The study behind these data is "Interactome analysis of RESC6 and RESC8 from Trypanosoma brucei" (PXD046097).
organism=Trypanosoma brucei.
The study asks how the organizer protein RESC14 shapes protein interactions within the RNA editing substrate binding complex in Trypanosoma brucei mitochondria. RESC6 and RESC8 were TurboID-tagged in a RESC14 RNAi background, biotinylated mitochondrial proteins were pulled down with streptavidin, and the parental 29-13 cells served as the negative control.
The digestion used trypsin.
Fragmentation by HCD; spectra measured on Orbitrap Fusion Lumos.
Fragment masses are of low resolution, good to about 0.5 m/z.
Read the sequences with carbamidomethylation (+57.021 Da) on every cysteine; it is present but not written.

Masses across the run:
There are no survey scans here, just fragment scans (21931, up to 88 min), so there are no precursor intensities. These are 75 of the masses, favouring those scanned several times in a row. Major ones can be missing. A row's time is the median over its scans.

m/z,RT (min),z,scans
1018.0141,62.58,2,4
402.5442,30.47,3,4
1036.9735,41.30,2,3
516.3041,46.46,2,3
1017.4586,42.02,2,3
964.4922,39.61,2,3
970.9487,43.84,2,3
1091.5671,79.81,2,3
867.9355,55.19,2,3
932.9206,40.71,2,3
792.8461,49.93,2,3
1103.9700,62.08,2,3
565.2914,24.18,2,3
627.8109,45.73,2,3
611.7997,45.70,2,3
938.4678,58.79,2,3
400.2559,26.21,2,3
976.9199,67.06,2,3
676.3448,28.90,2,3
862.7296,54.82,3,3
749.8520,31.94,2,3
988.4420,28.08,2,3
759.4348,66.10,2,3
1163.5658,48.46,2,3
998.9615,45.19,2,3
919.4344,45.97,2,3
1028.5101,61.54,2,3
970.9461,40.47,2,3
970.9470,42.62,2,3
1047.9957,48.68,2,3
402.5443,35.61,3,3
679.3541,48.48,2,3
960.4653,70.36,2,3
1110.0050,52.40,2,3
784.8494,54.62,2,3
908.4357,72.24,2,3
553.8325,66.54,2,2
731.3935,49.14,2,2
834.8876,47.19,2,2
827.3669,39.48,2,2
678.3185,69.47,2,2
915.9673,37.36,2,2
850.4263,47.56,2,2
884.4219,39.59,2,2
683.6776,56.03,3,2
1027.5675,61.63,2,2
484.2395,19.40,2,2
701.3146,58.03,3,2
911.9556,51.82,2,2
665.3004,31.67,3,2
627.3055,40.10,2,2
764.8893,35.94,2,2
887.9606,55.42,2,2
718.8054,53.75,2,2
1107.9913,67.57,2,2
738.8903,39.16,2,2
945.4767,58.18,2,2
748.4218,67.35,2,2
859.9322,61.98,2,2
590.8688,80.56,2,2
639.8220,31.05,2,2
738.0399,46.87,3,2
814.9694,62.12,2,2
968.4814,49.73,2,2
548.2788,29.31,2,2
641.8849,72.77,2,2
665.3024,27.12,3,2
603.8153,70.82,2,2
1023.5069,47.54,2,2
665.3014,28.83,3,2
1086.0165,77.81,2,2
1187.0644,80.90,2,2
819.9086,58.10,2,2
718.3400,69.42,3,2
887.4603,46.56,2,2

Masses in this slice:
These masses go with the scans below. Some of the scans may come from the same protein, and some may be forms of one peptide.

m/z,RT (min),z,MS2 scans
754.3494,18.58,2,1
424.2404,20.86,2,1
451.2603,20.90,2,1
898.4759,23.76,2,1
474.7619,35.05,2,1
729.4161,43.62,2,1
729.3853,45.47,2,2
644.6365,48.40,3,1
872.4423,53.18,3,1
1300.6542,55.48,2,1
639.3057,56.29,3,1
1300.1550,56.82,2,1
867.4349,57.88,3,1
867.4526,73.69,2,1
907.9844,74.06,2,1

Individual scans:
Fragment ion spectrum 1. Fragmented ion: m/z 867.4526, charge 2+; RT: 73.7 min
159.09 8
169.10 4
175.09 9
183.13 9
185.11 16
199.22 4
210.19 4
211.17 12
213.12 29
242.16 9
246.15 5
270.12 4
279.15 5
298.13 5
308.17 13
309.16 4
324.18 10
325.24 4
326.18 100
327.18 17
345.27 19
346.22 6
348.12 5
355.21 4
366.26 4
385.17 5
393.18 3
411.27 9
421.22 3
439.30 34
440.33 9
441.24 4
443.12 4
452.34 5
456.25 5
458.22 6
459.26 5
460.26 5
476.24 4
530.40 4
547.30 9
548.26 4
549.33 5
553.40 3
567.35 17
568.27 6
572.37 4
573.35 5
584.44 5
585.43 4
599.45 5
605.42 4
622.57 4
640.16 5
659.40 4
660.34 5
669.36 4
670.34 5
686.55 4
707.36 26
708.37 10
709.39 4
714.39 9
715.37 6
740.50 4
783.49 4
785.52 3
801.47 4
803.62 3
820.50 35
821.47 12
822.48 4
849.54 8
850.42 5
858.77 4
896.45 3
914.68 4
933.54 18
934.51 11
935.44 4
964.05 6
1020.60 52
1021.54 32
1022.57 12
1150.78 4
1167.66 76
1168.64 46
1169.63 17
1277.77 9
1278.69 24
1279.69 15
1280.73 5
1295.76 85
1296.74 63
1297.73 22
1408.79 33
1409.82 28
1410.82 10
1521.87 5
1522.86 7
Fragment ions: 326.18 (b3), 1295.76 (y11), 1167.66 (y10), 1296.74 (y11+i), 1020.60 (y9), 1168.64 (y10+i), 820.50 (y7), 439.30 (b4), 1408.79 (y12), 1021.54 (y9+i), 213.12 (b2), 1409.82 (y12+i), 707.36 (y6), 1278.69 (y11-17), 345.27 (y3), 933.54 (y8), 567.35 (b5), 185.11 (a2), 1279.69 (y11-17+i), 308.17 (b3-18), 821.47 (y7+i), 934.51 (y8+i), 708.37 (y6+i), 714.39 (b6), 411.27 (a4), 175.09 (y1), 547.30 (y5), 440.33 (b4+i), 1277.77 (y11-18), 568.27 (b5+i), 298.13 (a3), 246.15 (y2), 460.26 (y4), 1521.87 (y13), 584.44 (y10^2), 549.33 (b5-18), 914.68 (b8), 801.47 (b7), 548.26 (y5+i), 783.49 (b7-18), 530.40 (y5-17), 896.45 (b8-18), 421.22 (b4-18)
Putative IDs:
1. DPLLQFSLLCSDVAR, 0.99

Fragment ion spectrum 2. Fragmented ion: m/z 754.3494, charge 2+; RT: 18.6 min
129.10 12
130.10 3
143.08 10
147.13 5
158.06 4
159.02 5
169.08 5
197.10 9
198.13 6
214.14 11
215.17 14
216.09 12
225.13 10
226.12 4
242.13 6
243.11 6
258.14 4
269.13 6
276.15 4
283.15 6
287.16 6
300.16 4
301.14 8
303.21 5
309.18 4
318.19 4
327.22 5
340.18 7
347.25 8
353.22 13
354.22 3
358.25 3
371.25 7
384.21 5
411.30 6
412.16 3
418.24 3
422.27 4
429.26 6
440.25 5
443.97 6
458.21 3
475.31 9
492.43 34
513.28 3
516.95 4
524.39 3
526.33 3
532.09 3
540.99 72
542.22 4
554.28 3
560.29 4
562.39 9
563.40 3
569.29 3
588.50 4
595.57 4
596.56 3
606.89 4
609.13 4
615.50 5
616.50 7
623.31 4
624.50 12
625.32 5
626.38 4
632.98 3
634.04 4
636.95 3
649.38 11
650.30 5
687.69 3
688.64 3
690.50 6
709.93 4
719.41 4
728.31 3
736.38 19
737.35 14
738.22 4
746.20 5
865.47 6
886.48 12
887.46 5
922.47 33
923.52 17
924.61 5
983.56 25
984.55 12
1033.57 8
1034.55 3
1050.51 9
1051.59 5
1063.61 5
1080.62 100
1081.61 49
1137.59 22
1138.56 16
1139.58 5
Fragment ions: 922.47 (y10), 1137.59 (y12), 736.38 (y8), 923.52 (y10+i), 1138.56 (y12+i), 215.17 (a2), 353.22 (b3-18), 129.10 (y1-18), 624.50 (y13-18^2), 649.38 (y7), 225.13 (b2-18), 562.39 (y6), 1050.51 (y11), 475.31 (y5), 1033.57 (b10), 347.25 (y3), 371.25 (b3), 865.47 (y9), 147.13 (y1), 440.25 (b4-18), 1051.59 (y11+i), 650.30 (y7+i), 276.15 (y2), 719.41 (y8-17), 418.24 (y4), 1034.55 (b10+i), 563.40 (y6+i)
Putative IDs:
1. ELQSQGESSSGAAEK, 0.99

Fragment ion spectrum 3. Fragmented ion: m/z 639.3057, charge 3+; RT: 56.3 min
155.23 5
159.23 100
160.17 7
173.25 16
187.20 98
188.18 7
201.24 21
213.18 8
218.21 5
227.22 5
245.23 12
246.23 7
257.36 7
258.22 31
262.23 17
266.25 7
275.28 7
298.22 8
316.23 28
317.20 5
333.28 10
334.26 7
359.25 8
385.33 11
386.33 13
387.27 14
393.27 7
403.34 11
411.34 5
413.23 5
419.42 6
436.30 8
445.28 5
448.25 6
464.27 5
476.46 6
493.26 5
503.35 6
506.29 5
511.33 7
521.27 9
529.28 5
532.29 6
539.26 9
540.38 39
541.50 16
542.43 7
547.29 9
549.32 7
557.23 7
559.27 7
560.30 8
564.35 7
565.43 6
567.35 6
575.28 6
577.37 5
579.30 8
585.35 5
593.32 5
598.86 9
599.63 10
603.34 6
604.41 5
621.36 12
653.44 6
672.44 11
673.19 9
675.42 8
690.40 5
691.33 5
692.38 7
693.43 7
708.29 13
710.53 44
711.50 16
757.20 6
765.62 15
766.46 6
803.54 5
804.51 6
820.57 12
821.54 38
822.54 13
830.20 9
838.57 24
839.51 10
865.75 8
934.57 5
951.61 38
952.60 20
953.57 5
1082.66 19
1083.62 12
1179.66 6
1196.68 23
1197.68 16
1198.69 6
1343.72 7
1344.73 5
Fragment ions: 159.23 (a2), 187.20 (b2), 710.53 (y6), 540.38 (y4), 821.54 (b15^2), 951.61 (y8), 258.22 (b3), 838.57 (y7), 1196.68 (y10), 952.60 (y8+i), 1082.66 (y9), 541.50 (y4+i), 1197.68 (y10+i), 711.50 (y6+i), 765.62 (y13^2), 387.27 (b4), 708.29 (y12^2), 386.33 (y3-17), 1083.62 (y9+i), 820.57 (y7-18), 403.34 (y3), 385.33 (y3-18), 672.44 (y11^2), 839.51 (y7+i), 598.86 (y10^2), 830.20 (y14^2), 865.75 (y15^2), 359.25 (a4), 275.28 (y2), 693.43 (y6-17), 1343.72 (y11), 476.46 (y8^2), 1179.66 (y10-17), 653.44 (y5), 1344.73 (y11+i), 934.57 (y8-17)
Putative IDs:
1. DAAEDAFNMLQGIHQQK, 0.99

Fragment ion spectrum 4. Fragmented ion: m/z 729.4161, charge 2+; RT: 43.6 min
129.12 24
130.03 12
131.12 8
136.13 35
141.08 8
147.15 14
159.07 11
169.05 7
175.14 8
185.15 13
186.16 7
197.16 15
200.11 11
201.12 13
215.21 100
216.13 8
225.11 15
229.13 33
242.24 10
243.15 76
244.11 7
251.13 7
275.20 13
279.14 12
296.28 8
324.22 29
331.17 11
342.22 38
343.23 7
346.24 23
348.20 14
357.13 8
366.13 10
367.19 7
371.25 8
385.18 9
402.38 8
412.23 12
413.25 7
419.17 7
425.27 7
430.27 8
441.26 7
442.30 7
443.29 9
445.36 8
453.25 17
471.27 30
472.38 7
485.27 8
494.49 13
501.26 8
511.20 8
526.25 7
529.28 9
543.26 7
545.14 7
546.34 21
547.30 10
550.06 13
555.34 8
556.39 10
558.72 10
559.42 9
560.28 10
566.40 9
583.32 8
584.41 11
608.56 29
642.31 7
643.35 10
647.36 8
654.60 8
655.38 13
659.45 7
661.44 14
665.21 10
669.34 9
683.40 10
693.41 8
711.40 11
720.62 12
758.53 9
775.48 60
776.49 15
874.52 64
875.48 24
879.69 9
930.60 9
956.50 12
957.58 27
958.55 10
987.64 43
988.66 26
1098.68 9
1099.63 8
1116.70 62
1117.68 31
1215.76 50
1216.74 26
Fragment ions: 215.21 (a2), 243.15 (b2), 874.52 (y8), 1116.70 (y10), 775.48 (y7), 1215.76 (y11), 987.64 (y9), 342.22 (b3), 1117.68 (y10+i), 471.27 (b4), 324.22 (b3-18), 608.56 (y11^2), 988.66 (y9+i), 1216.74 (y11+i), 875.48 (y8+i), 129.12 (y1-18), 346.24 (y3), 546.34 (y5), 453.25 (b4-18), 225.11 (b2-18), 776.49 (y7+i), 661.44 (y6), 147.15 (y1), 494.49 (y9^2), 275.20 (y2), 720.62 (p-18^2), 331.17 (y6^2), 584.41 (b5), 683.40 (b6), 643.35 (y6-18), 547.30 (y5+i), 556.39 (a5), 1098.68 (y10-18), 566.40 (b5-18), 443.29 (a4), 445.36 (y4), 472.38 (b4+i)
Putative IDs:
1. EIVELVNDTVAKK, 0.99

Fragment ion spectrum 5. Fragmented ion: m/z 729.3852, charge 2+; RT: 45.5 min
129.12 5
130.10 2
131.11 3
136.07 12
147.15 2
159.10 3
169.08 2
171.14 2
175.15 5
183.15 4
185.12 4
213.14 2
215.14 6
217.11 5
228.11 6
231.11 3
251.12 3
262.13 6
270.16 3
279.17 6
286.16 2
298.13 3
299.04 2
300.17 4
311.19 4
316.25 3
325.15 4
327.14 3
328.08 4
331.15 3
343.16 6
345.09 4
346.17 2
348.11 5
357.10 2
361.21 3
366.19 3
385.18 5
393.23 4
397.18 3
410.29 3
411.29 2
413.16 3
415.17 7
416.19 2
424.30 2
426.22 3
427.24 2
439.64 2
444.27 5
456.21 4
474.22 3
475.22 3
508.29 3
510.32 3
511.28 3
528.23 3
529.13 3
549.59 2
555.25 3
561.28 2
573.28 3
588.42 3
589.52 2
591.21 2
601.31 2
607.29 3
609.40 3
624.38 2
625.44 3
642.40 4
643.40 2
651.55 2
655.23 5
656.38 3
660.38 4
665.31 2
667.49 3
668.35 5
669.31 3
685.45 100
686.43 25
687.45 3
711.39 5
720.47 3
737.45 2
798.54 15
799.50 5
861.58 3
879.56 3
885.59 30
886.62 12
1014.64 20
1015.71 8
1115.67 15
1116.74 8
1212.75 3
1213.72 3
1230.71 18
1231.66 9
Fragment ions: 685.45 (y6), 885.59 (y8), 686.43 (y6+i), 1014.64 (y9), 1230.71 (y11), 1115.67 (y10), 798.54 (y7), 886.62 (y8+i), 1231.66 (y11+i), 1015.71 (y9+i), 1116.74 (y10+i), 228.11 (b3), 262.13 (y2), 129.12 (b2), 175.15 (y1), 799.50 (y7+i), 444.27 (b5), 325.15 (b4-18), 642.40 (b7-18), 660.38 (b7), 555.25 (b6-18), 588.42 (y5), 361.21 (y3), 667.49 (y6-18), 475.22 (y4), 1212.75 (y11-18), 426.22 (b5-18), 573.28 (b6)
Putative IDs:
1. GAVDTESIPLNVSR, 0.99

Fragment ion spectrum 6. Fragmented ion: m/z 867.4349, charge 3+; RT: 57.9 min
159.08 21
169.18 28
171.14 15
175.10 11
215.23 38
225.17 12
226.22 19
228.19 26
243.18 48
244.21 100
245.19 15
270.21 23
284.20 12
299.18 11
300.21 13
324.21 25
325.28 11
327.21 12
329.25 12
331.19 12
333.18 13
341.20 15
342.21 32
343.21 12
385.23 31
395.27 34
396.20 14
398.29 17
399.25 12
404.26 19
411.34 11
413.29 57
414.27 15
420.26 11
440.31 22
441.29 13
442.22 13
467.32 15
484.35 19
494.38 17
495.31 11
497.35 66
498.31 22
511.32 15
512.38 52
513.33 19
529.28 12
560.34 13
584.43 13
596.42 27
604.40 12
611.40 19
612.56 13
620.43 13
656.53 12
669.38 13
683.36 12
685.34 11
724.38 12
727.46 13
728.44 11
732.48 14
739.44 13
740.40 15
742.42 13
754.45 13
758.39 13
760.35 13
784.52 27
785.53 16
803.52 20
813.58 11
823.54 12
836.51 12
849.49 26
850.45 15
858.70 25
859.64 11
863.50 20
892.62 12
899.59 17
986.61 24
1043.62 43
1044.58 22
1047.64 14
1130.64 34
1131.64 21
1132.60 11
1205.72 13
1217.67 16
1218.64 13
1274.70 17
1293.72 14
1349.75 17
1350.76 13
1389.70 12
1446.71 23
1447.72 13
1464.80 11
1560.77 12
Fragment ions: 244.21 (y2), 497.35 (y5), 413.29 (b4), 512.38 (b5), 243.18 (b2), 1043.62 (y11), 215.23 (a2), 395.27 (b4-18), 1130.64 (y12), 342.21 (b3), 784.52 (y8), 596.42 (y6), 324.21 (b3-18), 986.61 (y10), 1446.71 (y16), 1044.58 (y11+i), 440.31 (y4), 498.31 (y5+i), 1131.64 (y12+i), 226.22 (y2-18), 513.33 (b5+i), 484.35 (a5), 611.40 (b6), 1274.70 (y14), 494.38 (b5-18), 899.59 (y9 or a9), 785.53 (y8+i), 1217.67 (y13), 414.27 (b4+i), 1218.64 (y13+i), 1447.72 (y16+i), 727.46 (y7), 739.44 (b7), 225.17 (b2-18), 1560.77 (y17), 1389.70 (y15)
Putative IDs:
1. ELVAVVQSTLNGN(+0.98)GSSGSDGMVGPVPK, 0.70
2. ELVAVVQSTLN(+0.98)GNGSSGSDGMVGPVPK, 0.20

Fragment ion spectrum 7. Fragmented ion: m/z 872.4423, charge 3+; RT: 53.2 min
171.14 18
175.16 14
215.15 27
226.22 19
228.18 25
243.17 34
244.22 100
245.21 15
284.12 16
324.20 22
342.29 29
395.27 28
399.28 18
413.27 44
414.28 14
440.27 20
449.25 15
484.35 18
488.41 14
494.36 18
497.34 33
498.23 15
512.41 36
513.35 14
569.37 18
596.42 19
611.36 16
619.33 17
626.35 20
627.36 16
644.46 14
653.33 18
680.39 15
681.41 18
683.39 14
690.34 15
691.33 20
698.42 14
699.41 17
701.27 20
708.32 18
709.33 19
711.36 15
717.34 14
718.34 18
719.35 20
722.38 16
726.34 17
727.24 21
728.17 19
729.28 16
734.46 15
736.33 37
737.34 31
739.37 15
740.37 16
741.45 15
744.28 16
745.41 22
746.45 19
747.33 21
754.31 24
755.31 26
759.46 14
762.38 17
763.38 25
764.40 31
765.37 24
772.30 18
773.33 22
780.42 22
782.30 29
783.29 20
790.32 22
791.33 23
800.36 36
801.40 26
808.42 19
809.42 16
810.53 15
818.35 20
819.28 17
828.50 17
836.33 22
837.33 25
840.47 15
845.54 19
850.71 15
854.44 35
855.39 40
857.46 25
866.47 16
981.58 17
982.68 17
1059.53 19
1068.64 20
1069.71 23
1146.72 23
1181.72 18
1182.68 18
Fragment ions: 244.22 (y2), 413.27 (b4), 512.41 (b5), 800.36 (y8), 243.17 (b2), 497.34 (y5), 342.29 (b3), 395.27 (b4-18), 215.15 (a2), 1146.72 (y12), 324.20 (b3-18), 440.27 (y4), 596.42 (y6), 1059.53 (y11), 226.22 (y2-18), 484.35 (a5), 494.36 (b5-18), 611.36 (b6), 498.23 (y5+i), 414.28 (b4+i), 513.35 (b5+i)
Putative IDs:
1. ELVAVVQSTLNGNGSSGSDGM(+15.99)VGPVPK, 0.99

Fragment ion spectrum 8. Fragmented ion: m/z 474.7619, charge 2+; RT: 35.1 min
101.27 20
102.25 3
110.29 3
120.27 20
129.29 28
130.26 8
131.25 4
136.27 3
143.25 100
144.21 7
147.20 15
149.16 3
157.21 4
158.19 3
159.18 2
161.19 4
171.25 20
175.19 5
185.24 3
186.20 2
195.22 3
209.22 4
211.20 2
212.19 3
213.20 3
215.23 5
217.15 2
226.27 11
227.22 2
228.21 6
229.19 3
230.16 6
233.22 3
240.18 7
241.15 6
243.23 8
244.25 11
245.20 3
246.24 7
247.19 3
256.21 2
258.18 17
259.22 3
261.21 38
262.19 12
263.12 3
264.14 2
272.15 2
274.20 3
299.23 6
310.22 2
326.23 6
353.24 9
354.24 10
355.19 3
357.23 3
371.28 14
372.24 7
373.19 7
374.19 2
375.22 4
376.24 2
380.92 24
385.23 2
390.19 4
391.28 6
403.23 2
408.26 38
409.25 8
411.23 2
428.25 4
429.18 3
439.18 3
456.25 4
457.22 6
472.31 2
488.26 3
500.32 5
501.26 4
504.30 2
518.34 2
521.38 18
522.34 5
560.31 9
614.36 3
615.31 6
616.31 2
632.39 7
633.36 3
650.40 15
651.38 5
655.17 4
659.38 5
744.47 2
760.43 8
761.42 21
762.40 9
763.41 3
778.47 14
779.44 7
Fragment ions: 143.25 (a2), 408.26 (y3), 261.21 (y2), 380.92 (y6-18^2), 761.42 (y6-17), 171.25 (b2), 120.27 (F immonium), 521.38 (y4), 147.20 (y1), 650.40 (y5), 778.47 (y6), 244.25 (y2-17), 762.40 (y6-17+i), 243.23 (y2-18), 760.43 (y6-18), 409.25 (y3+i), 779.44 (y6+i), 632.39 (y5-18), 391.28 (y3-17), 299.23 (b3), 522.34 (y4+i), 651.38 (y5+i), 428.25 (b4), 411.23 (b4-17), 504.30 (y4-17)
Putative IDs:
1. AVQEIFNK, 0.99

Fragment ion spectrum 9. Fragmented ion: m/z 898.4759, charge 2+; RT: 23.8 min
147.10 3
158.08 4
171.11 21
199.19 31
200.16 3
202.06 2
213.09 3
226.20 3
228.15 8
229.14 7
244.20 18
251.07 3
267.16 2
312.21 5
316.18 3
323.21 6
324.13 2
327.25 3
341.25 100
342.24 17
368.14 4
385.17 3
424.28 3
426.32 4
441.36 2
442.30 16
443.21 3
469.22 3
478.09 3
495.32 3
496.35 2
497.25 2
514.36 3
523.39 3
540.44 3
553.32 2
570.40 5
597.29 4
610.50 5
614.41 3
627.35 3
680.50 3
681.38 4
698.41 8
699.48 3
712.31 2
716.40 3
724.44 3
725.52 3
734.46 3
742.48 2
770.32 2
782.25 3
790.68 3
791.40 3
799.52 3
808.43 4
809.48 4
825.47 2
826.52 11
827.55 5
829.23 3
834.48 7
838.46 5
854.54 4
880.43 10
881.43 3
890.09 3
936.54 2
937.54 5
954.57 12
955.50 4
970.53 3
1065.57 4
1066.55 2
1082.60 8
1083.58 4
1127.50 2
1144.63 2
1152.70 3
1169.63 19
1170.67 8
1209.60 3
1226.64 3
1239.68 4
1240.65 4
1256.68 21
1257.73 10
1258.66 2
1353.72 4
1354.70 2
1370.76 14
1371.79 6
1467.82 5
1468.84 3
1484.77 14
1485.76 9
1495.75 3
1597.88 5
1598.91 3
Fragment ions: 341.25 (y3), 199.19 (b2), 1256.68 (y11), 171.11 (a2), 1169.63 (y10), 244.20 (y2), 442.30 (y4), 1484.77 (y13), 1370.76 (y12), 954.57 (y8), 826.52 (y7), 1257.73 (y11+i), 1485.76 (y13+i), 698.41 (y6), 1082.60 (y9), 1170.67 (y10+i), 1371.79 (y12+i), 323.21 (y3-18), 570.40 (y5), 610.50 (b6-17), 937.54 (y8-17), 312.21 (b3), 1597.88 (y14), 1467.82 (y13-17), 827.55 (y7+i), 426.32 (b4), 1239.68 (y11-17), 1083.58 (y9+i), 809.48 (y7-17), 1065.57 (y9-17), 808.43 (y7-18), 681.38 (y6-17), 955.50 (y8+i), 1240.65 (y11-17+i), 1353.72 (y12-17), 627.35 (b6), 540.44 (b5), 1152.70 (y10-17), 1598.91 (y14+i), 443.21 (y4+i), 1209.60 (b11-17), 680.50 (y6-18), 1468.84 (y13-17+i), 226.20 (y2-18), 970.53 (b9), 699.48 (y6+i), 523.39 (b5-17), 424.28 (y4-18), 1226.64 (b11), 147.10 (y1), 553.32 (y5-17), 825.47 (b8-17), 936.54 (y8-18), 1066.55 (y9-17+i)
Putative IDs:
1. VVINNSSQQQQQTPPK, 0.90

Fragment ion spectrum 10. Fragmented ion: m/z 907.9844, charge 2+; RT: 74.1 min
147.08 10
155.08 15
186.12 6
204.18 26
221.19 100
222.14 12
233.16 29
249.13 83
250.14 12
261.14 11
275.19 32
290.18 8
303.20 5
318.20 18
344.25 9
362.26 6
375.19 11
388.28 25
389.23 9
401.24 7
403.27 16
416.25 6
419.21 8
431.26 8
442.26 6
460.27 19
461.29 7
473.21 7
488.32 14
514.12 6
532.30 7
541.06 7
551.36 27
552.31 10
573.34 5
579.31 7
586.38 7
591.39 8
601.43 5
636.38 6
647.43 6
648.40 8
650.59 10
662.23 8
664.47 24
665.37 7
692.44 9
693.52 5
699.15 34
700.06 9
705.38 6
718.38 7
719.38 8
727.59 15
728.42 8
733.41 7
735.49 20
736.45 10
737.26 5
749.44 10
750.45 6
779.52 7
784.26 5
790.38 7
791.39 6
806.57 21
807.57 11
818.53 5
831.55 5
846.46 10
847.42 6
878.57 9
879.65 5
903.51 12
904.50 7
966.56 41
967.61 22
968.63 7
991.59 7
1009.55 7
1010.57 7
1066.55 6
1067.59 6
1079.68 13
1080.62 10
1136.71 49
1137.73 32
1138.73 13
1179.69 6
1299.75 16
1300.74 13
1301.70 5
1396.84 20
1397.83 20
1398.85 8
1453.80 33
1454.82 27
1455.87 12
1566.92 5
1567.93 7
Fragment ions: 221.19 (a2), 249.13 (b2), 1136.71 (y11), 966.56 (y9), 699.15 (y13^2), 1453.80 (y14), 1137.73 (y11+i), 275.19 (y3), 1454.82 (y14+i), 551.36 (y5), 204.18 (y2), 388.28 (y4), 664.47 (y6), 967.61 (y9+i), 806.57 (y8), 1396.84 (y13), 1397.83 (y13+i), 735.49 (y7), 1299.75 (y12), 727.59 (y14^2), 488.32 (a5), 1079.68 (y10), 1300.74 (y12+i), 807.57 (y8+i), 736.45 (b7), 552.31 (y5+i), 147.08 (y1), 650.59 (y12^2), 344.25 (b3-18), 389.23 (y4+i), 419.21 (b4), 665.37 (y6+i), 991.59 (b9-18), 401.24 (b4-18), 1009.55 (b9), 1567.93 (y15+i), 186.12 (y2-18), 647.43 (y6-17), 362.26 (b3), 1566.92 (y15), 737.26 (b7+i), 831.55 (b8-18)
Putative IDs:
1. TFIGPYGLCAALYLAGK, 0.99

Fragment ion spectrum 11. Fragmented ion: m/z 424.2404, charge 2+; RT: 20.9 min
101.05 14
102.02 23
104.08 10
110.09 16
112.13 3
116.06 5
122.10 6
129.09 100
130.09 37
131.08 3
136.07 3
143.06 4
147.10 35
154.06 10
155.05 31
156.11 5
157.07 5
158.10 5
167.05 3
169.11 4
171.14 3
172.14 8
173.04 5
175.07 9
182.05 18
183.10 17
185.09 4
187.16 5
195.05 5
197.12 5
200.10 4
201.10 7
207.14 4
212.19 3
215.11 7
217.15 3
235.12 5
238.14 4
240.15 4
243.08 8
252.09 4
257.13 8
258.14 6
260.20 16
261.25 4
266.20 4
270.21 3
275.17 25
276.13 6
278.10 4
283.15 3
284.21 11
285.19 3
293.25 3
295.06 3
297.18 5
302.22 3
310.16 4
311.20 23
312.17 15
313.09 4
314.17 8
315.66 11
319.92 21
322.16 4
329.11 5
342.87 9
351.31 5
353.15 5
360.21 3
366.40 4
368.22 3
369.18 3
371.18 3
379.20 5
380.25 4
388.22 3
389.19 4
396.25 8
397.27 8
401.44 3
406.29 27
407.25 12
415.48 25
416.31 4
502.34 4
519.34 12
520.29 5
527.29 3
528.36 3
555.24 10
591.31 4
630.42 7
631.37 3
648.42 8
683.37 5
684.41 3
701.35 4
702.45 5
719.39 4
Fragment ions: 129.09 (y1-18), 147.10 (y1), 406.29 (y3), 275.17 (y2), 415.48 (p-18^2), 311.20 (b3-18), 182.05 (b2-18), 260.20 (y4^2), 101.05 (a1), 519.34 (y4), 104.08 (M immonium), 555.24 (b5-18), 172.14 (a2), 648.42 (y5), 520.29 (y4+i), 329.11 (b3), 683.37 (b6-18), 719.39 (y6), 200.10 (b2)
Putative IDs:
1. QAELMKK, 0.99

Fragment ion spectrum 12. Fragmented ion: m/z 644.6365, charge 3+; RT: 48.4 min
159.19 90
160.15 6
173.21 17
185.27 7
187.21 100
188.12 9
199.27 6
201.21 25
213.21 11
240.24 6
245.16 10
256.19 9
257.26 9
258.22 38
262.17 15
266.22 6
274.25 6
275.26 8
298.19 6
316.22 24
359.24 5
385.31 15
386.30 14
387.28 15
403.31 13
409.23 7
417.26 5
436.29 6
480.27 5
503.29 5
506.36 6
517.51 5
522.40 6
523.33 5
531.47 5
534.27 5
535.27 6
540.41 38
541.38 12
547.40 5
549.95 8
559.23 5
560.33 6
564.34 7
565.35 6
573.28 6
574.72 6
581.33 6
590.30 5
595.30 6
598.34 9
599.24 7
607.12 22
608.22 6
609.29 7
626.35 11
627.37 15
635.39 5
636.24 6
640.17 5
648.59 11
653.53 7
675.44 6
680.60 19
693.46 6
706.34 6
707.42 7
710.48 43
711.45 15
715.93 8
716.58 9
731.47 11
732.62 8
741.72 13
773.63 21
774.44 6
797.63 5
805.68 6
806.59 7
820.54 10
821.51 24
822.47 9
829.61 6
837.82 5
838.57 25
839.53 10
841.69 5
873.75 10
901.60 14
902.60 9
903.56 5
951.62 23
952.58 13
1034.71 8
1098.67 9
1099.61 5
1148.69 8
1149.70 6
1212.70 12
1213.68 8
Against scan 3, this peptide measures about 15.99 Da heavier. The peaks in common include that scan's b4, y2, y3, y4, y5, y6, y7 and y8. Moved by the same mass, divided by the ion's charge: scan 3's y9 to 1098.67, y10 to 1212.70, y10^2 to 607.12, y11^2 to 680.60, y12^2 to 715.93.
Fragment ions: 187.21 (b2), 159.19 (a2), 710.48 (y6), 540.41 (y4), 258.22 (b3), 838.57 (y7), 821.51 (y7-17), 951.62 (y8), 607.12 (y10^2), 773.63 (y13^2), 680.60 (y11^2), 387.28 (b4), 711.45 (y6+i), 385.31 (y3-18), 952.58 (y8+i), 403.31 (y3), 541.38 (y4+i), 1212.70 (y10), 820.54 (y7-18 or b15-18^2), 839.53 (y7+i), 873.75 (y15^2), 1098.67 (y9), 257.26 (y2-18), 822.47 (y7-17+i), 275.26 (y2), 715.93 (y12^2), 1213.68 (y10+i), 549.95 (y9^2), 653.53 (y5), 573.28 (b6), 522.40 (y4-18), 693.46 (y6-17), 240.24 (b3-18), 1099.61 (y9+i)
Putative IDs:
1. DAAEDAFNM(+15.99)LQGIHQQK, 0.99

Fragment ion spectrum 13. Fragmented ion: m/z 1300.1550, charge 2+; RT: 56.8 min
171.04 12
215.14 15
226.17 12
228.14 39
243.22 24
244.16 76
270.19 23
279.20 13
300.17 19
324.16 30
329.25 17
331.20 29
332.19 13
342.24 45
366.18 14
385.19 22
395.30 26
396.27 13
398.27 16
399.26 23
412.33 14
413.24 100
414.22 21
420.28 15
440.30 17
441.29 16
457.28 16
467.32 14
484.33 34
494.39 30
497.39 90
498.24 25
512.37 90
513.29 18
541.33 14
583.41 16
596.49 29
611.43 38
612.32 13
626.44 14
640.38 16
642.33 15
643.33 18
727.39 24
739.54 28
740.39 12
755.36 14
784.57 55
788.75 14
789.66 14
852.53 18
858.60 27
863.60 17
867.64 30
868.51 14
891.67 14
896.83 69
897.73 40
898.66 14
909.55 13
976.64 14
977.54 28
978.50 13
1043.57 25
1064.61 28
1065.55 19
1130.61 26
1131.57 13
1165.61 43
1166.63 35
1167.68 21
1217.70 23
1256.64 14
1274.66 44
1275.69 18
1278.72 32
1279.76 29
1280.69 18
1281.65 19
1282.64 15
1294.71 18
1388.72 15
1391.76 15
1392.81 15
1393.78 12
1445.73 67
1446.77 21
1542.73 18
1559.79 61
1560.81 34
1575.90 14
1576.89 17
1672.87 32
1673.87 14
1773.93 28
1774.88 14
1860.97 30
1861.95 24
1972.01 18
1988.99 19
Compared with scan 7, this peptide measures about 16.01 Da lighter. Recurring here: scan 7's b3, b4, b5, b6, y2, y4, y5 and y6. Moved by the same mass: that scan's y8 to 784.57, y11 to 1043.57, y12 to 1130.61.
Fragment ions: 413.24 (b4), 497.39 (y5), 512.37 (b5), 244.16 (y2), 1445.73 (y16), 1559.79 (y17), 784.57 (y8), 342.24 (b3), 1274.66 (y14), 611.43 (b6), 1560.81 (y17+i), 484.33 (a5), 1672.87 (y18), 494.39 (b5-18), 324.16 (b3-18), 1860.97 (y20), 596.49 (y6), 739.54 (b7), 1773.93 (y19), 395.30 (b4-18), 1130.61 (y12), 498.24 (y5+i), 1043.57 (y11), 727.39 (y7), 1861.95 (y20+i), 243.22 (b2), 1217.70 (y13), 1446.77 (y16+i), 414.22 (b4+i), 1988.99 (y21), 1542.73 (y17-17), 1275.69 (y14+i), 1972.01 (y21-17), 513.29 (b5+i), 440.30 (y4), 583.41 (a6), 1388.72 (y15), 215.14 (a2), 1774.88 (y19+i), 1673.87 (y18+i), 1256.64 (y14-18), 1131.57 (y12+i), 909.55 (b9-18), 612.32 (b6+i), 226.17 (y2-18), 740.39 (b7+i)
Putative IDs:
1. ELVAVVQSTLNGNGSSGSDGMVGPVPK, 0.99

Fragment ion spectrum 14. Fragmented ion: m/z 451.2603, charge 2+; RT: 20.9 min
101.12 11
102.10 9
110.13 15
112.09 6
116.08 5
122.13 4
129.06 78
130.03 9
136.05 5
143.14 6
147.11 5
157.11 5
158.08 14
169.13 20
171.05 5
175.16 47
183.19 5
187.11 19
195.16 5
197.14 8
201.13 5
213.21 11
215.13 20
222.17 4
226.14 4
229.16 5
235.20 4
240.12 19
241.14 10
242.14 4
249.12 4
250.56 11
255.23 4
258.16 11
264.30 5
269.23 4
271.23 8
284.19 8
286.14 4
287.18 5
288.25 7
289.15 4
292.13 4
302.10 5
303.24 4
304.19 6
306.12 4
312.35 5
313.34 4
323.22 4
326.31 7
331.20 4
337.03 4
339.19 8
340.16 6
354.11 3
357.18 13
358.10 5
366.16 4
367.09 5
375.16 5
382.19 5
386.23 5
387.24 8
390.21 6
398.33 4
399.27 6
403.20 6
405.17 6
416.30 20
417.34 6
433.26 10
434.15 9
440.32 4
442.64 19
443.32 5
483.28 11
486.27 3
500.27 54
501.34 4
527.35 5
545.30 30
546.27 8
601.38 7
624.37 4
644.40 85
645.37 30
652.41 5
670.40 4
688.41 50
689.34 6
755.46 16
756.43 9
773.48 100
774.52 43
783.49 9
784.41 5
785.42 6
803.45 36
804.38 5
Fragment ions: 773.48 (y6), 644.40 (y5), 175.16 (y1), 774.52 (y6+i), 645.37 (y5+i), 545.30 (y4), 416.30 (y3), 240.12 (b2-18), 755.46 (y6-18), 158.08 (y1-17), 357.18 (b3), 101.12 (a1), 258.16 (b2), 271.23 (y2-17), 546.27 (y4+i), 339.19 (b3-18), 288.25 (y2), 399.27 (y3-17), 417.34 (y3+i), 527.35 (y4-18), 157.11 (y1-18), 486.27 (b4)
Putative IDs:
1. KEVEQLR, 0.99

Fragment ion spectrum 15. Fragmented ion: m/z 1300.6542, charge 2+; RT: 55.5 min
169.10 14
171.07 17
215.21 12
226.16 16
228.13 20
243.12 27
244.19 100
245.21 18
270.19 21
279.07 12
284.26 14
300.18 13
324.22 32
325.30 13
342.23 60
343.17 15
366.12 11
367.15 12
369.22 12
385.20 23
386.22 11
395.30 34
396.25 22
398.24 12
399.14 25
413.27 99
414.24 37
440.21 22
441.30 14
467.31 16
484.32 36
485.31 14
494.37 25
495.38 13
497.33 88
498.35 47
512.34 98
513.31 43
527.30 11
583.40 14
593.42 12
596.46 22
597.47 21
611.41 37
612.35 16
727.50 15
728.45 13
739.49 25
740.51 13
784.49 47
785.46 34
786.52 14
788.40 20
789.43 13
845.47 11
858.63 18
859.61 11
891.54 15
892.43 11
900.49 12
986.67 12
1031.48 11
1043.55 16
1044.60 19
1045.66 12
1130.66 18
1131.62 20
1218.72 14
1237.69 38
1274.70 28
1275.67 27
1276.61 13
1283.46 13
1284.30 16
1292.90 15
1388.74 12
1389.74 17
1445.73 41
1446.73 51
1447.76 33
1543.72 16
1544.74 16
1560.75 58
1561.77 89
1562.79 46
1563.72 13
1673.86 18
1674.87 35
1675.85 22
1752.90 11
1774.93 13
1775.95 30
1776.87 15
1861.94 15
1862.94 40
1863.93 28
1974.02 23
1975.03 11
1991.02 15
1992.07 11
Fragment ions: 244.19 (y2), 413.27 (b4), 512.34 (b5), 497.33 (y5), 342.23 (b3), 1560.75 (y17), 784.49 (y8), 513.31 (b5+i), 1445.73 (y16), 611.41 (b6), 414.24 (b4+i), 484.32 (a5), 395.30 (b4-18), 324.22 (b3-18), 1274.70 (y14), 243.12 (b2), 1275.67 (y14+i), 739.49 (b7), 494.37 (b5-18), 385.20 (a4), 596.46 (y6), 440.21 (y4), 1130.66 (y12), 1673.86 (y18), 1544.74 (y17-17+i), 612.35 (b6+i), 226.16 (y2-18), 1043.55 (y11), 1543.72 (y17-17), 1861.94 (y20), 727.50 (y7), 583.40 (a6), 740.51 (b7+i), 1774.93 (y19), 1388.74 (y15), 986.67 (y10 or y21-18^2), 215.21 (a2), 593.42 (b6-18)
Putative IDs:
1. ELVAVVQSTLN(+0.98)GNGSSGSDGMVGPVPK, 0.45
2. ELVAVVQSTLNGN(+0.98)GSSGSDGMVGPVPK, 0.40
The peaks do not settle the modification site.

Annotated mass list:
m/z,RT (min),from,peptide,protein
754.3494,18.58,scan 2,ELQSQGESSSGAAEK,"Heat shock protein, mitochondrial, putative (Q386P5)"
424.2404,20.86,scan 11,QAELMKK,Prokaryotic-type class I peptide chain release factors domain-containing protein (Q38CG3)
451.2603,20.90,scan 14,KEVEQLR,Prokaryotic-type class I peptide chain release factors domain-containing protein (Q38CG3)
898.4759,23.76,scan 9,VVINNSSQQQQQTPPK,Prokaryotic-type class I peptide chain release factors domain-containing protein (Q38CG3)
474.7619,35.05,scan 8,AVQEIFNK,Prokaryotic-type class I peptide chain release factors domain-containing protein (Q38CG3)
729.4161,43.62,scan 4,EIVELVNDTVAKK,Prokaryotic-type class I peptide chain release factors domain-containing protein (Q38CG3)
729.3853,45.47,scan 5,GAVDTESIPLNVSR,"Heat shock protein, mitochondrial, putative (Q386P5)"
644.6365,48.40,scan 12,DAAEDAFNM(+15.99)LQGIHQQK,Prokaryotic-type class I peptide chain release factors domain-containing protein (Q38CG3)
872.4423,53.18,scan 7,ELVAVVQSTLNGNGSSGSDGM(+15.99)VGPVPK,Prokaryotic-type class I peptide chain release factors domain-containing protein (Q38CG3)
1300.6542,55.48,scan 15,ELVAVVQSTLN(+0.98)GNGSSGSDGMVGPVPK (site uncertain),Prokaryotic-type class I peptide chain release factors domain-containing protein (Q38CG3)
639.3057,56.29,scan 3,DAAEDAFNMLQGIHQQK,Prokaryotic-type class I peptide chain release factors domain-containing protein (Q38CG3)
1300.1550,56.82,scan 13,ELVAVVQSTLNGNGSSGSDGMVGPVPK,Prokaryotic-type class I peptide chain release factors domain-containing protein (Q38CG3)
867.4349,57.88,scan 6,ELVAVVQSTLNGN(+0.98)GSSGSDGMVGPVPK (uncertain),Prokaryotic-type class I peptide chain release factors domain-containing protein (Q38CG3)
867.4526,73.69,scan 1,DPLLQFSLLCSDVAR,Prokaryotic-type class I peptide chain release factors domain-containing protein (Q38CG3)
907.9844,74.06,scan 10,TFIGPYGLCAALYLAGK,Prokaryotic-type class I peptide chain release factors domain-containing protein (Q38CG3)

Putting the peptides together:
- Scans 1, 3, 4, 6, 7, 8, 9, 10, 11, 12, 13, 14 and 15: 9 peptides of Prokaryotic-type class I peptide chain release factors domain-containing protein (Tb10.70.7440, Q38CG3). These scans cover residues 74-81, 87-93, 121-136, 223-229, 320-334, 345-361, 440-456 and 567-606 of its 632 residues.
- Scans 2 and 5: 2 peptides of Heat shock protein, mitochondrial, putative (Tb11.02.0250, Q386P5). These scans cover residues 221-235 and 427-440 of its 753 residues.